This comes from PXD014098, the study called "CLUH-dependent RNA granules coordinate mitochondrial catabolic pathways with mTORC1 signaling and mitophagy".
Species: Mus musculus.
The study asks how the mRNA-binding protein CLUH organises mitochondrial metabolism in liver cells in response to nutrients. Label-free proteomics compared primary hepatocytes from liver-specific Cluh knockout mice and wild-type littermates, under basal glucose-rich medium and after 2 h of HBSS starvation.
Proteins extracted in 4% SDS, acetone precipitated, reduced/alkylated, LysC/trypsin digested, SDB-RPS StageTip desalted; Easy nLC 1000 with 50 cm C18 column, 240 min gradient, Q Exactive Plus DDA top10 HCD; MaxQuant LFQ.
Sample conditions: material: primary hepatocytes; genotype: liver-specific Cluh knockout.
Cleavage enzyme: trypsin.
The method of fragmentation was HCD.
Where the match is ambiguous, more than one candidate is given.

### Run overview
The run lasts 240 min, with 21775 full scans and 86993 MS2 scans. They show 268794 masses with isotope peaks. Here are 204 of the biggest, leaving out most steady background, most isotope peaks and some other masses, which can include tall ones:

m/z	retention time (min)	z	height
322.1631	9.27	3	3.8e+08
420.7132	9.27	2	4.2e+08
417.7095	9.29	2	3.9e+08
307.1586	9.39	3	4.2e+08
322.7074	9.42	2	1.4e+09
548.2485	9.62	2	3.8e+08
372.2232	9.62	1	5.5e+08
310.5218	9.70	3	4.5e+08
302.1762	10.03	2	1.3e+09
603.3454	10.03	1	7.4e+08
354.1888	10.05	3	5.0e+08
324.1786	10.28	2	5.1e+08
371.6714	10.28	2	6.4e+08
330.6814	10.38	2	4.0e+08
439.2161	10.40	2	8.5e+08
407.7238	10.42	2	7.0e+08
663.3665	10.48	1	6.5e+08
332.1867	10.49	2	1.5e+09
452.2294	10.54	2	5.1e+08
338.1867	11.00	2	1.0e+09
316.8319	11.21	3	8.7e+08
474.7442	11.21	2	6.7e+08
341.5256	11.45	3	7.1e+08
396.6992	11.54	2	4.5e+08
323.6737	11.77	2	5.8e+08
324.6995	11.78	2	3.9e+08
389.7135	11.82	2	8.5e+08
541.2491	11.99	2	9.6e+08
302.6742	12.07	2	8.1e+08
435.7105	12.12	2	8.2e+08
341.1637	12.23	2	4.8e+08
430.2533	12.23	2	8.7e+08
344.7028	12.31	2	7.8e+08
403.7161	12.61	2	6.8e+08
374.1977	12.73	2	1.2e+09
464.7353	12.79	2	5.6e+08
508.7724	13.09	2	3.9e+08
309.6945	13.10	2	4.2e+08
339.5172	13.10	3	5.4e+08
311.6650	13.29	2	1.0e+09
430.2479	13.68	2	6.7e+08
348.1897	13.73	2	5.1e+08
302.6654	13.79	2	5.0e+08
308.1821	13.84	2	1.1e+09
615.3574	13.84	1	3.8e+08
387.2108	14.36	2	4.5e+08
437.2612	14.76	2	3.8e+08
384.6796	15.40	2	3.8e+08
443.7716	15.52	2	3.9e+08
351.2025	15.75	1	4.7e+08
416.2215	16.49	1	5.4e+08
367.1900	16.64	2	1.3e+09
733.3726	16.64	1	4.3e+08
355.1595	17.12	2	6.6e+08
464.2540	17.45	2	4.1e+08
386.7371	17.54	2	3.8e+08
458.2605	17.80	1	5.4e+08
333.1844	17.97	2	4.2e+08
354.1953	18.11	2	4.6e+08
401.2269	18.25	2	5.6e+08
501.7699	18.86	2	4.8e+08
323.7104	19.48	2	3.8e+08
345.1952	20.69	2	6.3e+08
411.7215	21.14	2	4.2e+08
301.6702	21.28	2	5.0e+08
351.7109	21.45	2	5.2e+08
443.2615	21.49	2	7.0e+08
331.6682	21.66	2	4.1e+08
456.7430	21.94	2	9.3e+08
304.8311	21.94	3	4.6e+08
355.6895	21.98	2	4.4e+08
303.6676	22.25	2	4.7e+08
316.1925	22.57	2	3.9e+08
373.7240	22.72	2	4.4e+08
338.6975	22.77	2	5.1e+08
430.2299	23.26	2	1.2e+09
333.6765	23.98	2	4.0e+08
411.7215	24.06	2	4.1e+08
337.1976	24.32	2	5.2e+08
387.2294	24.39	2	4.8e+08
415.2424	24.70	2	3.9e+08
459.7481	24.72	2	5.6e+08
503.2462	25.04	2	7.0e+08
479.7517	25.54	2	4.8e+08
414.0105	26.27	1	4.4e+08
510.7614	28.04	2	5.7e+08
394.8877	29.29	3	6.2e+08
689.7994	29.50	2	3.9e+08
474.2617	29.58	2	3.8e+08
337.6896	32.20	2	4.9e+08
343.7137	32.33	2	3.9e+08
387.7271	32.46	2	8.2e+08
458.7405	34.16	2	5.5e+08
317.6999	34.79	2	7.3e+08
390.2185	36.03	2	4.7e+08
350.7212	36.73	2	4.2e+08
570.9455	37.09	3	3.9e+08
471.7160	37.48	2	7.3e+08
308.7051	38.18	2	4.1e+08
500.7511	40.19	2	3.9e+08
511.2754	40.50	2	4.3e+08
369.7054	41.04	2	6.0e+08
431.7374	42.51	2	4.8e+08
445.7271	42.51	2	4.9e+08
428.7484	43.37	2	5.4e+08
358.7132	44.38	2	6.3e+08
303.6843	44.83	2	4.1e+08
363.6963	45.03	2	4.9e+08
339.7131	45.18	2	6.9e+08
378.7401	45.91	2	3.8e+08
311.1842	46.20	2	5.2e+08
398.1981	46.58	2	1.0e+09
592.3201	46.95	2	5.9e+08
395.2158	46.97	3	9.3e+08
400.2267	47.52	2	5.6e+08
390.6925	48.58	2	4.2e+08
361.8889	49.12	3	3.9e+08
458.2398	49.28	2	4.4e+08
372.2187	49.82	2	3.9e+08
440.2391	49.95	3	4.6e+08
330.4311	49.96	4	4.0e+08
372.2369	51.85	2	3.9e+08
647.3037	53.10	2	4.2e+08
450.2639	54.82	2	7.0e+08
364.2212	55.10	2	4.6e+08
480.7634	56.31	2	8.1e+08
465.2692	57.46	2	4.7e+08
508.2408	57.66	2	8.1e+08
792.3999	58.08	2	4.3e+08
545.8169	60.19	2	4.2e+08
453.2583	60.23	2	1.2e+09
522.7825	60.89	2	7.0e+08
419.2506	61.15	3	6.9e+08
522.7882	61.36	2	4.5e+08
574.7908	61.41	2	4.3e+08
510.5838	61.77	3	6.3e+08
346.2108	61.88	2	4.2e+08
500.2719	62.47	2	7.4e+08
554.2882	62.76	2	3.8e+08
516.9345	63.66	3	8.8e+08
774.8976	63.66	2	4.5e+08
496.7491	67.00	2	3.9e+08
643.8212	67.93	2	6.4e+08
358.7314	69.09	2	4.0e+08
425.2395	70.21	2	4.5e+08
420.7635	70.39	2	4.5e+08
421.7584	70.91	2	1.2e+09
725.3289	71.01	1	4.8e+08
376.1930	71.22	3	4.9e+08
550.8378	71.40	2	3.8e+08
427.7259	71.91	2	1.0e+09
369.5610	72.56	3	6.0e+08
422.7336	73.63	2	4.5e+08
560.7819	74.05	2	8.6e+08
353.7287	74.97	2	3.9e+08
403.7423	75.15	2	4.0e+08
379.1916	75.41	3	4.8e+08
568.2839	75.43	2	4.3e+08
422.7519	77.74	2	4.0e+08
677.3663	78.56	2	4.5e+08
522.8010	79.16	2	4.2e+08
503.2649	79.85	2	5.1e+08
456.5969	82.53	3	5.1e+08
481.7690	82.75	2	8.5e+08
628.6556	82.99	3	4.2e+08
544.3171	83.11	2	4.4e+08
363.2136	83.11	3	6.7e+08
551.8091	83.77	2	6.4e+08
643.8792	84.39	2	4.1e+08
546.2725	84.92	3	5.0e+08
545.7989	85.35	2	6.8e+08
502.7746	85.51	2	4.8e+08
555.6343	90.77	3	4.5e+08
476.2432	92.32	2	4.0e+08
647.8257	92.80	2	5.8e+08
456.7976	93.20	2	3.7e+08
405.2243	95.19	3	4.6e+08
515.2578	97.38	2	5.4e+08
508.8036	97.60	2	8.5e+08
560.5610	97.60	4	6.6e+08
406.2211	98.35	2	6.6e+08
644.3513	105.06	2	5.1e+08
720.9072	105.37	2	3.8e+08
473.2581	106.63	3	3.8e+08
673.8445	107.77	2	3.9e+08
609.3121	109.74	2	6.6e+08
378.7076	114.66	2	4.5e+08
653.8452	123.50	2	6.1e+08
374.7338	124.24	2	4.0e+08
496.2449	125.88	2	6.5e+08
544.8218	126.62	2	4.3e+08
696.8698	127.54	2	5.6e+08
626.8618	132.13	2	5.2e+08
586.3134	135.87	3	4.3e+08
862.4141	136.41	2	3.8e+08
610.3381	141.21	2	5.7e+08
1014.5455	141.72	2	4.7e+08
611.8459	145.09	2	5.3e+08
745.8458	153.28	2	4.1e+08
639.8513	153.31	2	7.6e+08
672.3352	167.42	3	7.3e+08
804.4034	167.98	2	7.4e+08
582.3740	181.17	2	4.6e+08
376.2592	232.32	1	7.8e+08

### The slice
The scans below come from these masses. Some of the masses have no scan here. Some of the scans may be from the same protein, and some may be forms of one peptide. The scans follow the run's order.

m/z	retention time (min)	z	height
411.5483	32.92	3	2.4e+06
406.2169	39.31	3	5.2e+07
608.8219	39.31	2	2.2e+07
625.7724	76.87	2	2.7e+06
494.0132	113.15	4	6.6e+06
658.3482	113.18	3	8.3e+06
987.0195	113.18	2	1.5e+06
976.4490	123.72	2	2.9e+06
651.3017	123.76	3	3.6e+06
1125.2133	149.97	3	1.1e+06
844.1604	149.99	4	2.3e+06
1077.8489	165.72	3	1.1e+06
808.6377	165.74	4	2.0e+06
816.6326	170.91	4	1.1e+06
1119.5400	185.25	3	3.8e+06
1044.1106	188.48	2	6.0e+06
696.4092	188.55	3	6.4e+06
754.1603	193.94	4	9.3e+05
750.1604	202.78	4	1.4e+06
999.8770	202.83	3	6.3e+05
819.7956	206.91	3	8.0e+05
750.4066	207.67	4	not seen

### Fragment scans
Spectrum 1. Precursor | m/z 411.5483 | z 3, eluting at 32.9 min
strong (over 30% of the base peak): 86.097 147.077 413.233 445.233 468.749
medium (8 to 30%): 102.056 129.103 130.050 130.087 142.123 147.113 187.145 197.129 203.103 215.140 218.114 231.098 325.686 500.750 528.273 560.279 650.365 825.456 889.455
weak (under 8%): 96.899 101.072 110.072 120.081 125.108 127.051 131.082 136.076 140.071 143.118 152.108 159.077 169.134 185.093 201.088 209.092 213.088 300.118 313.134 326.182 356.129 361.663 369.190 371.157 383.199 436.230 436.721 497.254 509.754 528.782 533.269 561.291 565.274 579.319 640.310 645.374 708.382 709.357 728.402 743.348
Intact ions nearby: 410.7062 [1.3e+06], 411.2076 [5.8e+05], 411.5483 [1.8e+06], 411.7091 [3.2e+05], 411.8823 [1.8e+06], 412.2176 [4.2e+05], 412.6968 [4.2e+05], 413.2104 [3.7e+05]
Call: LTEPM[Oxidation]VRNEK
Certainty: 99%
Annotation: Imm-L/I 86.10 | y(7)++ 445.23 | y(7)-CH4SO++ 413.23 | y(8)-H2O++ 500.75 | TE-CO internal 203.10 | a(2) 187.15 | y(1)-H2O 129.10 | y(1) 147.11 | y(7) 889.46 | y(9)++ 560.28 | y(1)-NH3 130.09 | TE internal 231.10 | y(7)-CH4SO 825.46 | b(2) 215.14 | b(2)-H2O 197.13 | Imm-E 102.06 | y(8)++ 509.75 | TE-H2O internal 213.09 | y(7)-H2O++ 436.23 | y(7)-NH3++ 436.72 | y(5) 645.37 | y(6)-CH4SO 728.40 | PM[Oxidation]VRNE internal 743.35

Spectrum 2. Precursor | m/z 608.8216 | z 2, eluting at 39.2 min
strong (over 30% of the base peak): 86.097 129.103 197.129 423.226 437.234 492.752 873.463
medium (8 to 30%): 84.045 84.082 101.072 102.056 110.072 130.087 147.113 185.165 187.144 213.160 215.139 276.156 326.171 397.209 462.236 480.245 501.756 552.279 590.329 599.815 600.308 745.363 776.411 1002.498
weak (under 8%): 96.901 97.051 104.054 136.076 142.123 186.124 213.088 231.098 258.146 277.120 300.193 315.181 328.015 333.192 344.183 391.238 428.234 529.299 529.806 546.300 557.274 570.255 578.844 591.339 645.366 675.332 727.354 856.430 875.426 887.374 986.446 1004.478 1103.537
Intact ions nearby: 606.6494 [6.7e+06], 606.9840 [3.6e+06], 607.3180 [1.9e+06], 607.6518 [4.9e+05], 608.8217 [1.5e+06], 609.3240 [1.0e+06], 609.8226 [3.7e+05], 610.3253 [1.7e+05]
Relative to scan 1, the neutral mass is about 15.99 Da lighter. Shared peaks include that scan's b(2), y(1) and y(5). Moved by the same mass, divided by the ion's charge: that scan's y(7) to 873.46, y(7)++ to 437.23, y(8)++ to 501.76, y(9)++ to 552.28.
Call: LTEPMVRNEK
Certainty: 99%
Annotation: y(7) 873.46 | y(7)++ 437.23 | b(2)-H2O 197.13 | y(8)-H2O++ 492.75 | Imm-L/I 86.10 | y(1)-H2O 129.10 | b(4)-H2O 423.23 | a(2) 187.14 | y(1) 147.11 | y(9)++ 552.28 | Imm-K-NH3 84.08 | b(3)-H2O 326.17 | y(8) 1002.50 | b(8)-H2O++ 462.24 | b(2) 215.14 | y(8)++ 501.76 | Imm-E 102.06 | p-H2O++ 599.82 | y(2) 276.16 | y(1)-NH3 130.09 | Imm-E-H2O 84.05 | p-NH3++ 600.31 | y(6) 776.41 | TE internal 231.10 | y(2)-H2O 258.15 | PMVRNE internal 727.35 | y(5) 645.37 | b(3) 344.18 | TE-H2O internal 213.09 | y(4) 546.30 | y(7)-H2O++ 428.23 | y(7)-NH3 856.43 | Imm-M 104.05

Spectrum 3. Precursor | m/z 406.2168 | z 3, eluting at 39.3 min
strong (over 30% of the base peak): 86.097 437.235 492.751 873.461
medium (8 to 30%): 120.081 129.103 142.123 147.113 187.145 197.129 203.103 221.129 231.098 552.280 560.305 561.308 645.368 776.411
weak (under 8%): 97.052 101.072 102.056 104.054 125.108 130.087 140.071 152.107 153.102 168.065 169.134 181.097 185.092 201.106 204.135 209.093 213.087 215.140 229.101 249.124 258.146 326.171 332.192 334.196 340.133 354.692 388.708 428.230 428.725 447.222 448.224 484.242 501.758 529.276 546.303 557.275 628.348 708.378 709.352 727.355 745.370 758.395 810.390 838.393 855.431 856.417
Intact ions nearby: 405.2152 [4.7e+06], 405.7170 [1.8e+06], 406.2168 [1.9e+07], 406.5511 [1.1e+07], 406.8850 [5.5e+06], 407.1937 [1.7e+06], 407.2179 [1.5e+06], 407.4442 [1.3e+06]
The same neutral mass as scan 2, at another charge and at about the same time. Shared peaks include that scan's y(1), y(4), y(5), y(6), y(7), y(7)++, y(8)++ and y(9)++.
Call: LTEPMVRNEK
Certainty: 99%
Annotation: y(7)++ 437.24 | Imm-L/I 86.10 | y(8)-H2O++ 492.75 | y(7) 873.46 | TE-CO internal 203.10 | a(2) 187.15 | TE internal 231.10 | y(9)++ 552.28 | y(6) 776.41 | y(1)-H2O 129.10 | y(1) 147.11 | y(5) 645.37 | b(2)-H2O 197.13 | y(1)-NH3 130.09 | b(2) 215.14 | TE-H2O internal 213.09 | y(8)++ 501.76 | y(7)-NH3++ 428.73 | y(4) 546.30 | Imm-E 102.06 | y(7)-H2O++ 428.23 | PMVRNE internal 727.36 | PM-CO internal 201.11 | PM internal 229.10 | Imm-M 104.05 | y(6)++ 388.71 | y(4)-NH3 529.28 | y(5)-NH3 628.35 | y(2)-H2O 258.15 | b(3)-H2O 326.17 | y(6)-H2O 758.40

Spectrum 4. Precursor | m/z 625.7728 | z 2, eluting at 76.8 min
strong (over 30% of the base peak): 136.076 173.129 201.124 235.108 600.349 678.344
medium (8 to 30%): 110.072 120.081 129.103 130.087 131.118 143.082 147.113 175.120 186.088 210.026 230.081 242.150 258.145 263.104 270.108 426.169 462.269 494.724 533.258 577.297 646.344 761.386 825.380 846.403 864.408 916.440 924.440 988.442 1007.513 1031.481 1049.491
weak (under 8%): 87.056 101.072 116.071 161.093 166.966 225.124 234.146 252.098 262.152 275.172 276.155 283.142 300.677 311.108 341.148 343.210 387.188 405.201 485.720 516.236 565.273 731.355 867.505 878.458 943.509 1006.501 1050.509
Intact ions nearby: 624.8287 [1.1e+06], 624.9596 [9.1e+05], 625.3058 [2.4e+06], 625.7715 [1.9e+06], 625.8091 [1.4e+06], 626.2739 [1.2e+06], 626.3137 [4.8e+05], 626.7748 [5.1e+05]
Call: DFYM[Oxidation]TDSISR
Certainty: 99%
Annotation: y(6) 678.34 | Imm-Y 136.08 | a(2) 235.11 | y(7) 825.38 | b(2) 263.10 | y(7)-CH4SO 761.39 | y(1) 175.12 | y(4) 462.27 | Imm-F 120.08 | y(8) 988.44 | y(5) 577.30 | y(8)-CH4SO 924.44 | y(8)++ 494.72 | b(3) 426.17 | y(2) 262.15 | y(8)-H2O++ 485.72

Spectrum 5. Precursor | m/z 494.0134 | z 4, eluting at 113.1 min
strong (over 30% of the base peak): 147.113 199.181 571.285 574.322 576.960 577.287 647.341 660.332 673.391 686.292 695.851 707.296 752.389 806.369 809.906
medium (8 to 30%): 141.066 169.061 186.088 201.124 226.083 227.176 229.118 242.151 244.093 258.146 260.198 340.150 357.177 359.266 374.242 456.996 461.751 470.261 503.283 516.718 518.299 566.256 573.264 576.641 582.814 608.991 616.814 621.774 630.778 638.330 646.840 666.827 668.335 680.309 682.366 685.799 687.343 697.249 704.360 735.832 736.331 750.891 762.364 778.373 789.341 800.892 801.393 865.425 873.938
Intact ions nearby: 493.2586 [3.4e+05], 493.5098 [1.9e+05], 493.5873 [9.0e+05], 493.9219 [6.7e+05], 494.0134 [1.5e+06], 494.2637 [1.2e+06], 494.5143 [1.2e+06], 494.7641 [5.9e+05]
Call: ILQDIASGRHSFC[Carbamidomethyl]EVLK
Certainty: 99%
Annotation: y(12)++ 695.85 | y(14)++ 809.91 | a(2) 199.18 | y(11)++ 660.33 | y(1) 147.11 | y(13)++ 752.39 | y(2) 260.20 | LQD internal 357.18 | y(10)++ 616.81 | b(2) 227.18 | y(12)-NH3++ 687.34 | b(4) 470.26 | y(14)-NH3++ 801.39 | y(15)++ 873.94 | y(3) 359.27

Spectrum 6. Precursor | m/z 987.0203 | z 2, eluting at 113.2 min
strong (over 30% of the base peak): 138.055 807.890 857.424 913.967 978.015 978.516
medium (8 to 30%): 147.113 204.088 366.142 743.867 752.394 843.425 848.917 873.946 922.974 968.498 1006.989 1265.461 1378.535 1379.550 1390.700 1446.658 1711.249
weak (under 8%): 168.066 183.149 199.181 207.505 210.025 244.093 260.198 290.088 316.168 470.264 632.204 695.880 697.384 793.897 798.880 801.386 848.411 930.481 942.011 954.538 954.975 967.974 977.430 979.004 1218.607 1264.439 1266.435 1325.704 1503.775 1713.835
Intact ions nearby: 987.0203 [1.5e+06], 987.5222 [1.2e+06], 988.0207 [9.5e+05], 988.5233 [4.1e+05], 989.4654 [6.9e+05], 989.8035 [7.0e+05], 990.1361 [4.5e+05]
The same neutral mass as scan 5, at another charge and at about the same time. Recurring here: scan 5's b(4), y(1), y(2), y(13)++ and y(15)++.
Call: ILQDIASGRHSFC[Carbamidomethyl]EVLK
Certainty: 99%
Annotation: b(15)++ 857.42 | b(14)++ 807.89 | b(16)++ 913.97 | p-NH3++ 978.52 | p-H2O++ 978.02 | y(13)++ 752.39 | y(1) 147.11 | y(15)++ 873.95 | b(15)-NH3++ 848.92 | y(12) 1390.70 | b(4) 470.26 | b(15) 1713.84 | b(12) 1325.70 | y(2) 260.20 | b(15)-H2O++ 848.41 | y(16)++ 930.48 | QD internal 244.09 | b(14)-H2O++ 798.88 | y(13) 1503.78 | a(2) 199.18 | y(14)-NH3++ 801.39 | b(9) 954.54

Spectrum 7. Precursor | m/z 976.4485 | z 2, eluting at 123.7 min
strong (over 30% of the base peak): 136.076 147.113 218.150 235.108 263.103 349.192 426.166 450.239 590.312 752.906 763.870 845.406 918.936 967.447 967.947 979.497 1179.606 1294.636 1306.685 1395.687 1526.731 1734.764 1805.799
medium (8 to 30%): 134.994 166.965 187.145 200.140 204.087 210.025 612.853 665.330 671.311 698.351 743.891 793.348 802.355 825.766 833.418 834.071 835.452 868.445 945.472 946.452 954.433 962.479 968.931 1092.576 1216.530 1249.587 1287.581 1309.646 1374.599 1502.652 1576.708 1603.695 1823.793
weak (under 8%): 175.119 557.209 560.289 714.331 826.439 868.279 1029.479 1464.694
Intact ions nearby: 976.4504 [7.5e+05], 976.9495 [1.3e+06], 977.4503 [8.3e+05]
Relative to scan 4, this peptide measures about 701.35 Da heavier. Shared peaks include scan 4's b(2) and b(3). Moved by the same mass, divided by the ion's charge: that scan's y(7) to 1526.73 (y(14) here), y(8)++ to 845.41 (y(15)++ here).
Call: DFYMTDSISRASQTMAK
Certainty: 99%
Annotation: b(3) 426.17 | p-NH3++ 967.95 | y(2) 218.15 | y(16)++ 918.94 | y(15)++ 845.41 | Imm-Y 136.08 | b(2) 263.10 | p-H2O++ 967.45 | y(1) 147.11 | y(13) 1395.69 | y(11) 1179.61 | y(11)++ 590.31 | y(4) 450.24 | b(15) 1734.76 | y(3) 349.19 | b(16) 1805.80 | a(2) 235.11 | y(12) 1294.64 | y(9) 979.50 | y(14)++ 763.87 | y(14) 1526.73 | b(12) 1374.60 | b(14) 1603.70 | b(13) 1502.65 | b(14)++ 802.36 | b(10) 1216.53 | b(14)-H2O++ 793.35 | b(11) 1287.58 | y(2)-H2O 200.14 | y(6) 665.33 | y(9)-NH3 962.48 | y(13)++ 698.35 | y(10) 1092.58 | y(5)-H2O 560.29 | b(4) 557.21

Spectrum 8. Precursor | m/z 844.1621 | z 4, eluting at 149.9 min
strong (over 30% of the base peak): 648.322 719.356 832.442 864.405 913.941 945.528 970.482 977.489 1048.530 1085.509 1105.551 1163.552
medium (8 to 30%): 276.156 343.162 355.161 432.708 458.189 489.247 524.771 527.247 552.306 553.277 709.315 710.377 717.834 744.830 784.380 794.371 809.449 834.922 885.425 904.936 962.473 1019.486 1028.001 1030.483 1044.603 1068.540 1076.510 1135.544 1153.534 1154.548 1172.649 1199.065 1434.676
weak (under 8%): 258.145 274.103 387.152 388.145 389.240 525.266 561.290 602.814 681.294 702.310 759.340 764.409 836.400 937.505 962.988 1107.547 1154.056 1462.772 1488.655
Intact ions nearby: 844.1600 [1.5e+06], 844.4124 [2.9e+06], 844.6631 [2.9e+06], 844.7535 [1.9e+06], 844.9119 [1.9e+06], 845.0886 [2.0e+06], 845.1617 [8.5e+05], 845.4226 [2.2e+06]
Call: C[Carbamidomethyl]IRFASEIAGVDDLGTTGRGNDMQVGTYIEK
Certainty: 99%
Annotation: y(17)++ 913.94 | b(7) 864.41 | y(20)++ 1085.51 | b(10) 1105.55 | y(22)++ 1163.55 | b(8) 977.49 | b(5) 648.32 | b(9) 1048.53 | y(18)++ 970.48 | y(6) 710.38 | b(10)++ 553.28 | y(19)++ 1028.00 | y(16)++ 885.43 | b(8)++ 489.25 | y(23)++ 1199.07 | b(9)++ 524.77 | b(7)++ 432.71 | b(15)-NH3++ 794.37 | y(7) 809.45 | b(20)-NH3++ 1030.48 | y(19)-NH3++ 1019.49 | y(2) 276.16 | y(22)-H2O++ 1154.55 | y(9) 1068.54 | b(30)+++ 1076.51 | y(14)++ 784.38 | b(13) 1434.68 | b(13)-NH3++ 709.32 | b(13)++ 717.83 | y(4) 552.31 | b(22)++ 1153.53 | y(17)-H2O++ 904.94 | AGVD internal 343.16 | y(2)-H2O 258.15 | y(8) 937.51 | y(3) 389.24 | GVDD internal 387.15 | b(11)++ 602.81

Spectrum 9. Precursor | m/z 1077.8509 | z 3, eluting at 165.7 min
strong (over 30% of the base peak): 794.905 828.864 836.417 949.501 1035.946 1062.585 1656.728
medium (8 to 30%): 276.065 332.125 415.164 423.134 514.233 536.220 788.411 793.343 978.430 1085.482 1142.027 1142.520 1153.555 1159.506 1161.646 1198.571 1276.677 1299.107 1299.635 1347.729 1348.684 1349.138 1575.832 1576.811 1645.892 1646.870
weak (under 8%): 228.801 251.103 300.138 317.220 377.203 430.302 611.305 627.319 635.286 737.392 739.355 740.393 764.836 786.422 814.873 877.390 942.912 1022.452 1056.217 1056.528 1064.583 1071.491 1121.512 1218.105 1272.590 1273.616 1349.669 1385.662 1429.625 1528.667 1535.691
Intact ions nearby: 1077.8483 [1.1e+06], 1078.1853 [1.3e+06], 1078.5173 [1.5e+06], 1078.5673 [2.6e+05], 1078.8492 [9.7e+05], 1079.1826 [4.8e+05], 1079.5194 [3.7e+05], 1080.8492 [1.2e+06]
Call: DC[Carbamidomethyl]FIVYQGHHGDVGAPMADVILPGAAYTEK
Certainty: 99%
Annotation: y(8) 836.42 | b(19)++ 1035.95 | y(9) 949.50 | y(10) 1062.59 | b(15) 1656.73 | b(15)++ 828.86 | b(20)++ 1085.48 | b(21)++ isotope 1142.52 | b(3) 423.13 | y(12) 1276.68 | b(4) 536.22 | b(21)++ 1142.03 | PMAD internal 415.16 | b(2) 276.07 | y(15)++ 788.41 | y(16) 1646.87 | b(22)++ 1198.57 | y(13) 1347.73 | b(14)++ 793.34 | PMADV internal 514.23 | b(18)++ 978.43 | y(11) 1161.65 | y(23)++ 1153.56 | b(17)++ 942.91 | b(13)++ 764.84 | b(5) 635.29 | b(16)++ 877.39 | b(13) 1528.67 | PMADVI internal 627.32 | y(5) 611.31 | y(21)++ 1056.53 | y(3) 377.20 | y(7) 739.36 | APM internal 300.14

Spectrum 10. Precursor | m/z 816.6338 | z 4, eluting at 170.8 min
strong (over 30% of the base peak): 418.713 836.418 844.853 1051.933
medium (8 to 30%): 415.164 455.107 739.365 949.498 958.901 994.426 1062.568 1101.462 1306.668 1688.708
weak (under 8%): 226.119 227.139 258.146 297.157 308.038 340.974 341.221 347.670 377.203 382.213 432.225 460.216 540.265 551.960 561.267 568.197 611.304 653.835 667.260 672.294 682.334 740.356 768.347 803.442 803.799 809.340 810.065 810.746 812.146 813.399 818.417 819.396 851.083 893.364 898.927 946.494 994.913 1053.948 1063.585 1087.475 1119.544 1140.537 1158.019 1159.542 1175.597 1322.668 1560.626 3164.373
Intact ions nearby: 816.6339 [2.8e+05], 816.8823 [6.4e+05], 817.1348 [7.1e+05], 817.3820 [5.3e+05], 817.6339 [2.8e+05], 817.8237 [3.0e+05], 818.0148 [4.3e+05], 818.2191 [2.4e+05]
Call: unknown

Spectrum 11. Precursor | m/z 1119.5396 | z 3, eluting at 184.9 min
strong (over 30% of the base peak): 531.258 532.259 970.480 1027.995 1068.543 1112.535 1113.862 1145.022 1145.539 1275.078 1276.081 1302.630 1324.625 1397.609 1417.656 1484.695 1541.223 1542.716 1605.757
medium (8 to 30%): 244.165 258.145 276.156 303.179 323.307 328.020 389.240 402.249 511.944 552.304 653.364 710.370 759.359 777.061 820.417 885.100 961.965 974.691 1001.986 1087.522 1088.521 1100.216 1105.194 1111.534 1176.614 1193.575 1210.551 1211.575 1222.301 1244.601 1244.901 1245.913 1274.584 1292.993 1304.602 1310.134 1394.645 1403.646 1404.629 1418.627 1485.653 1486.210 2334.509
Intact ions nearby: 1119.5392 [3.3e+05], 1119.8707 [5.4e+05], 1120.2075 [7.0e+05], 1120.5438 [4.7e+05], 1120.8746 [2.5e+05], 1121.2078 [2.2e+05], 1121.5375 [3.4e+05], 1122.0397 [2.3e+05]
Call: C[Pyro-carbamidomethyl]IRFASEIAGVDDLGTTGRGNDMQVGTYIEK
Certainty: 35%
Alternative assignments: anything else - 65%
Annotation: p-NH3+++ 1113.86 | b(22)++ 1145.02 | b(13) 1417.66 | y(18)++ 970.48 | b(28)++ 1484.70 | y(19)++ 1028.00 | y(9) 1068.54 | b(30)++ 1605.76 | b(12) 1302.63 | b(24)++ isotope 1275.08 | b(29)++ 1541.22 | b(23)++ 1210.55 | b(24)++ 1274.58 | b(10) 1088.52 | b(27)-NH3++ 1394.65 | y(6) 710.37 | b(21)++ 1087.52 | b(19)++ 1001.99 | y(4) 552.30 | y(2) 276.16 | y(2)-H2O 258.15 | y(18)-NH3++ 961.97 | y(3) 389.24

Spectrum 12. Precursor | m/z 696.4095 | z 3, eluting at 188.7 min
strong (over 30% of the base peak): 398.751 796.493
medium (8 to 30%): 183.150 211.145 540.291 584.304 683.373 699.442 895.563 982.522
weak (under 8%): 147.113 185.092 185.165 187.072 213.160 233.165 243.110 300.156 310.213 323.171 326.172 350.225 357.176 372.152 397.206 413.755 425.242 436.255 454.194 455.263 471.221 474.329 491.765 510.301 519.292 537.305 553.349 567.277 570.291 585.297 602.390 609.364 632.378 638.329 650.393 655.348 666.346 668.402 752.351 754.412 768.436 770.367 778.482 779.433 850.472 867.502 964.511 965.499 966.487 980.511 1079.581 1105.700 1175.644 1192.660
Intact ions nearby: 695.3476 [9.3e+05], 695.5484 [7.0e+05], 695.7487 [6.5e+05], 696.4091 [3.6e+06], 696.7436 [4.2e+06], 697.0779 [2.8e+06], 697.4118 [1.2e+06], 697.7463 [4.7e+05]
Call: LVNQEVLADPLVPPQLTIK
Certainty: 99%
Annotation: y(7) 796.49 | y(7)++ 398.75 | b(9) 982.52 | y(6) 699.44 | y(8) 895.56 | b(6) 683.37 | PL internal 211.15 | PL-CO internal 183.15 | b(5) 584.30 | a(2) 185.17 | b(8) 867.50 | PPQLTI internal 650.39 | PPQLT internal 537.31 | y(7)-H2O 778.48 | LAD internal 300.16 | b(11) 1192.66 | PPQL internal 436.26 | PLV internal 310.21 | VNQE internal 471.22 | b(2) 213.16 | y(10) 1105.70 | b(6)-NH3 666.35 | PLVPPQ internal 632.38 | NQ internal 243.11 | NQE internal 372.15 | b(5)-NH3 567.28 | y(6)++ 350.23 | DPL internal 326.17 | b(9)-NH3 965.50 | b(9)-H2O 964.51 | b(7)-NH3 779.43 | PPQ internal 323.17 | b(8)-NH3 850.47 | b(10) 1079.58 | y(1) 147.11 | b(4) 455.26 | y(10)++ 553.35 | QEV internal 357.18 | y(5) 602.39 | y(4) 474.33 | DPLV internal 425.24 | AD internal 187.07 | LADP internal 397.21

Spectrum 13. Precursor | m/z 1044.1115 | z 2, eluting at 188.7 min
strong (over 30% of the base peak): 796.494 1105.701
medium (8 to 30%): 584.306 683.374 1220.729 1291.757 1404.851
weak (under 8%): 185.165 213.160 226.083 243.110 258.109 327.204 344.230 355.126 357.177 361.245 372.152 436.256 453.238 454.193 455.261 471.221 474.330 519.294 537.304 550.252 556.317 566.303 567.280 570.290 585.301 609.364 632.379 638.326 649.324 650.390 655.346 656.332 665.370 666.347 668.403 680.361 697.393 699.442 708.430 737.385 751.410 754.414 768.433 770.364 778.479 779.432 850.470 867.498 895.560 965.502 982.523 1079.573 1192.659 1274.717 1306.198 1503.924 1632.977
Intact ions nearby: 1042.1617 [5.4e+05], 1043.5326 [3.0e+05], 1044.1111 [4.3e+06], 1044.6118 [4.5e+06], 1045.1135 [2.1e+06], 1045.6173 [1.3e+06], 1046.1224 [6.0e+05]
Same neutral mass as scan 12, at another charge and at about the same time. The peaks in common include that scan's b(9), b(10), b(11), y(4), y(6), y(7), y(8) and y(10).
Call: LVNQEVLADPLVPPQLTIK
Certainty: 99%
Annotation: y(7) 796.49 | y(10) 1105.70 | y(12) 1291.76 | y(11) 1220.73 | b(5) 584.31 | y(13) 1404.85 | b(6) 683.37 | VNQE internal 471.22 | b(9) 982.52 | NQ internal 243.11 | NQE internal 372.15 | b(8) 867.50 | y(14) 1503.92 | b(5)-NH3 567.28 | b(6)-NH3 666.35 | y(8) 895.56 | PPQLTI internal 650.39 | y(7)-H2O 778.48 | PPQLT internal 537.30 | PPQL internal 436.26 | b(8)-NH3 850.47 | b(7)-NH3 779.43 | b(4) 455.26 | PLVPPQ internal 632.38 | y(6) 699.44 | b(11) 1192.66 | y(3) 361.25 | QEV internal 357.18 | b(3) 327.20 | b(9)-NH3 965.50 | y(4) 474.33 | b(10) 1079.57 | b(2) 213.16 | a(2) 185.17 | QE internal 258.11 | b(6)-H2O 665.37

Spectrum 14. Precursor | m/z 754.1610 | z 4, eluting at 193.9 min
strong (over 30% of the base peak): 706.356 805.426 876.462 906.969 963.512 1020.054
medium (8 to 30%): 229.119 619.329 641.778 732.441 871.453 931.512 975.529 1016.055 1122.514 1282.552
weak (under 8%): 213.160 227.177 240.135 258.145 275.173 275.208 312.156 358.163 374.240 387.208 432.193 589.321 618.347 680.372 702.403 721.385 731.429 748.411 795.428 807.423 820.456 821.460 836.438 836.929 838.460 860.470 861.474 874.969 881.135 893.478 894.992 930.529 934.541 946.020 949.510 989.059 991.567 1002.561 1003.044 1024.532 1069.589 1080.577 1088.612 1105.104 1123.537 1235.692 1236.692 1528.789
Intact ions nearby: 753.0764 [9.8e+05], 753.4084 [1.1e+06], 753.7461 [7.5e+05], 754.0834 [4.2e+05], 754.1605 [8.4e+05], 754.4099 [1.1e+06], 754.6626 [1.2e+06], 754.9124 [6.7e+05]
Call: KPM[Oxidation]VVLGSSALQRDDGAAILVAVSNMVQK
Certainty: 90%
Annotation: b(18)++ 906.97 | b(19)++ 963.51 | b(20)++ 1020.05 | y(8) 876.46 | y(6) 706.36 | y(7) 805.43 | y(9) 975.53 | b(17)++ 871.45 | y(5) 619.33 | IL internal 227.18 | y(2) 275.17 | b(15)++ 807.42 | y(10) 1088.61 | y(3) 374.24 | b(20)+++ 680.37 | y(2)-NH3 258.15 | b(22)++ 1105.10 | VL internal 213.16 | b(21)++ 1069.59 | VSNM internal 432.19
Probably co-isolated: VEELLHVIGPFYEIVEDKK, 3+, precursor 753.08. Ions: b(2) 229.12 | y(2) 275.21 | b(3) 358.16 | y(5) 618.35 | b(6) 721.39 | y(6) 731.43 | b(7) 820.46 | y(7) 860.47

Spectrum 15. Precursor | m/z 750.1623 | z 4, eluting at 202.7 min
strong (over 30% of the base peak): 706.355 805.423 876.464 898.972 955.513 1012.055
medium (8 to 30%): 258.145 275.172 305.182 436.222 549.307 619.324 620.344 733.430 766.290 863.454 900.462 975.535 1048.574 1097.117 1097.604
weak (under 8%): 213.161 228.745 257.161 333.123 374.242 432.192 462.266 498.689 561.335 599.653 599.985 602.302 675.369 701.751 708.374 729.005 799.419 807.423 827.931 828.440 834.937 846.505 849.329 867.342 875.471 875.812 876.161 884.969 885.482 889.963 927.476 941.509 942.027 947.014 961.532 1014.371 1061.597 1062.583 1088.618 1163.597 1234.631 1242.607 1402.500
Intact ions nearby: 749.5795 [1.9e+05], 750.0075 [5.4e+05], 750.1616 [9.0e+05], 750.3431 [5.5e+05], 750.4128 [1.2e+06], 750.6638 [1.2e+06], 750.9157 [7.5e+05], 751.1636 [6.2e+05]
Relative to scan 14, the neutral mass is about 15.99 Da lighter. Shared peaks include scan 14's y(2), y(3), y(5), y(6), y(7), y(8), y(9) and y(10). Moved by the same mass, divided by the ion's charge: that scan's b(15)++ to 799.42, b(17)++ to 863.45, b(18)++ to 898.97, b(19)++ to 955.51, b(20)++ to 1012.06.
Call: KPMVVLGSSALQRDDGAAILVAVSNMVQK
Certainty: 90%
Annotation: b(18)++ 898.97 | b(19)++ 955.51 | y(8) 876.46 | b(20)++ 1012.06 | y(6) 706.36 | y(7) 805.42 | b(17)++ 863.45 | y(9) 975.54 | b(22)++ 1097.12 | y(5) 619.32 | y(2)-NH3 258.15 | y(2) 275.17 | b(16)++ isotope 828.44 | y(3) 374.24 | b(21)++ 1061.60 | y(10) 1088.62 | b(26)+++ isotope 875.81 | b(16)++ 827.93 | b(18)+++ isotope 599.99 | b(15)++ 799.42 | b(18)-H2O++ 889.96 | VL internal 213.16 | VSNM internal 432.19 | y(5)-NH3 602.30 | y(2)-H2O 257.16 | b(19)-NH3++ 947.01 | b(18)+++ 599.65 | y(16)-NH3++ 807.42 | y(17)-H2O++ 884.97 | SNM internal 333.12 | b(26)+++ 875.47

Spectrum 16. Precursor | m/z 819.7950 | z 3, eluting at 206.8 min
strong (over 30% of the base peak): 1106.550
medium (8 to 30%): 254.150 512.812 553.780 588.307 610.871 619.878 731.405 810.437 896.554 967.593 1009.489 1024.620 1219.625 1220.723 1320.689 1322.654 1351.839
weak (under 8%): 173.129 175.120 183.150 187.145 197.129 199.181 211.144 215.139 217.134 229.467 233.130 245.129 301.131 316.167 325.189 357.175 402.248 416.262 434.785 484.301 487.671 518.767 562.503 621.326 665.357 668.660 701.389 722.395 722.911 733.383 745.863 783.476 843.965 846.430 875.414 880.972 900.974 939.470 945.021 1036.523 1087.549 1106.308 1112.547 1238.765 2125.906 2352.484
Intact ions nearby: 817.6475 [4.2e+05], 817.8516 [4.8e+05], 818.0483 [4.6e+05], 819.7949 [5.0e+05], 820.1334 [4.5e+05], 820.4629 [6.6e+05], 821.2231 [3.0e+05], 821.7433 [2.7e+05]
Call: IIRALSEIAGITLPYDTLDQVR
Certainty: 99%
Annotation: y(9) 1106.55 | b(10) 1024.62 | b(12)-H2O 1220.72 | b(13) 1351.84 | y(9)++ 553.78 | b(9) 967.59 | b(12)++ 619.88 | y(10) 1219.63 | b(8) 896.55 | y(6) 731.41 | y(8) 1009.49 | b(12)-H2O++ 610.87 | y(11) 1320.69 | b(10)++ 512.81 | y(3) 402.25 | IT-H2O internal 197.13 | y(7) 846.43 | b(7) 783.48 | a(2) 199.18 | b(12) 1238.77 | IT internal 215.14 | LP internal 211.14 | y(1) 175.12 | b(9)++ 484.30 | LDQ internal 357.18 | LP-CO internal 183.15 | IT-CO internal 187.15

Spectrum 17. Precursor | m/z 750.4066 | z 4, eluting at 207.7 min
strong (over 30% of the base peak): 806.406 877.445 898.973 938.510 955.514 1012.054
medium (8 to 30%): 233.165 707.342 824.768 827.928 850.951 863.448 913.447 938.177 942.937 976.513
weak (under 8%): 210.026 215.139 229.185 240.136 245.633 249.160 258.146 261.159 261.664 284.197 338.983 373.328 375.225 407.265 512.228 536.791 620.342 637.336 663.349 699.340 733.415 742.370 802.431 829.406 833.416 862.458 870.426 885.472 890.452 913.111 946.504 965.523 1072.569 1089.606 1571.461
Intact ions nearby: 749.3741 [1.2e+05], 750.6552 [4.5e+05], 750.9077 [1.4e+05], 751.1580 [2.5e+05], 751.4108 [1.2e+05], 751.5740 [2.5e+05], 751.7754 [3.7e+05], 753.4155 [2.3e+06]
Against scan 15, the neutral mass is about 0.98 Da heavier. The peaks in common include that scan's b(16)++, b(17)++, b(18)++, b(19)++ and b(20)++. Moved by the same mass: that scan's y(3) to 375.23, y(6) to 707.34, y(7) to 806.41, y(8) to 877.45, y(9) to 976.51.
Call: KPMVVLGSSALQRDDGAAILVAVSNMVQ[Deamidated]K
Certainty: 80%
Alternative assignments: KPMVVLGSSALQRDDGAAILVAVSN[Deamidated]MVQK - 5%; anything else - 15%
Same sequence; the site is what is uncertain.
Annotation (first sequence): b(18)++ 898.97 | b(19)++ 955.51 | y(8) 877.45 | y(7) 806.41 | b(20)++ 1012.05 | y(6) 707.34 | y(9) 976.51 | b(17)++ 863.45 | b(16)++ 827.93 | y(17)-H2O++ 885.47 | b(18)-NH3++ 890.45 | b(19)-H2O++ 946.50 | y(10)-NH3 1072.57 | y(10) 1089.61 | y(2)-H2O 258.15 | y(10)-NH3++ 536.79 | b(19)+++ 637.34 | LVA internal 284.20 | y(3) 375.23

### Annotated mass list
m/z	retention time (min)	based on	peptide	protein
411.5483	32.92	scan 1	LTEPM[Oxidation]VRNEK	Ndufs1
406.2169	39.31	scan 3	LTEPMVRNEK	Ndufs1
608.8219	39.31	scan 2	LTEPMVRNEK	Ndufs1
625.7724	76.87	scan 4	DFYM[Oxidation]TDSISR	Ndufs1
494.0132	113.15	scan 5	ILQDIASGRHSFC[Carbamidomethyl]EVLK	Ndufs1
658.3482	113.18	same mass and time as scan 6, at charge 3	ILQDIASGRHSFC[Carbamidomethyl]EVLK	Ndufs1
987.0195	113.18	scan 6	ILQDIASGRHSFC[Carbamidomethyl]EVLK	Ndufs1
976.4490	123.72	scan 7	DFYMTDSISRASQTMAK	Ndufs1
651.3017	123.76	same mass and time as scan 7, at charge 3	DFYMTDSISRASQTMAK	Ndufs1
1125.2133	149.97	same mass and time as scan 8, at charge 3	C[Carbamidomethyl]IRFASEIAGVDDLGTTGRGNDMQVGTYIEK	Ndufs1
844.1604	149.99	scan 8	C[Carbamidomethyl]IRFASEIAGVDDLGTTGRGNDMQVGTYIEK	Ndufs1
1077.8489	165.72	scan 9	DC[Carbamidomethyl]FIVYQGHHGDVGAPMADVILPGAAYTEK	Ndufs1
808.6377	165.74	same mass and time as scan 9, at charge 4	DC[Carbamidomethyl]FIVYQGHHGDVGAPMADVILPGAAYTEK	Ndufs1
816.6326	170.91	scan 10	unassigned	-
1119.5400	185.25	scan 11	C[Pyro-carbamidomethyl]IRFASEIAGVDDLGTTGRGNDMQVGTYIEK (only a guess)	Ndufs1, if the peptide is right
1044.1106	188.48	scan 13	LVNQEVLADPLVPPQLTIK	Ndufs1
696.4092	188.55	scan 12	LVNQEVLADPLVPPQLTIK	Ndufs1
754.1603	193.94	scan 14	KPM[Oxidation]VVLGSSALQRDDGAAILVAVSNMVQK	Ndufs1
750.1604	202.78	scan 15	KPMVVLGSSALQRDDGAAILVAVSNMVQK	Ndufs1
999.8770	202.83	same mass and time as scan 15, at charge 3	KPMVVLGSSALQRDDGAAILVAVSNMVQK	Ndufs1
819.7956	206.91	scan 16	IIRALSEIAGITLPYDTLDQVR	Ndufs1
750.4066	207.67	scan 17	KPMVVLGSSALQRDDGAAILVAVSNMVQ[Deamidated]K (site uncertain)	Ndufs1

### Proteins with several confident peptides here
- Scans 1, 2, 3, 4, 5, 6, 7, 8, 9, 12, 13, 14, 15, 16 and 17: 9 peptides of NADH-ubiquinone oxidoreductase 75 kDa subunit, mitochondrial (Ndufs1, Q91VD9). These scans cover residues 182-212, 302-311, 451-467, 471-499, 563-592, 622-643 and 674-709 of its 727 residues. Scan 11 may belong here too.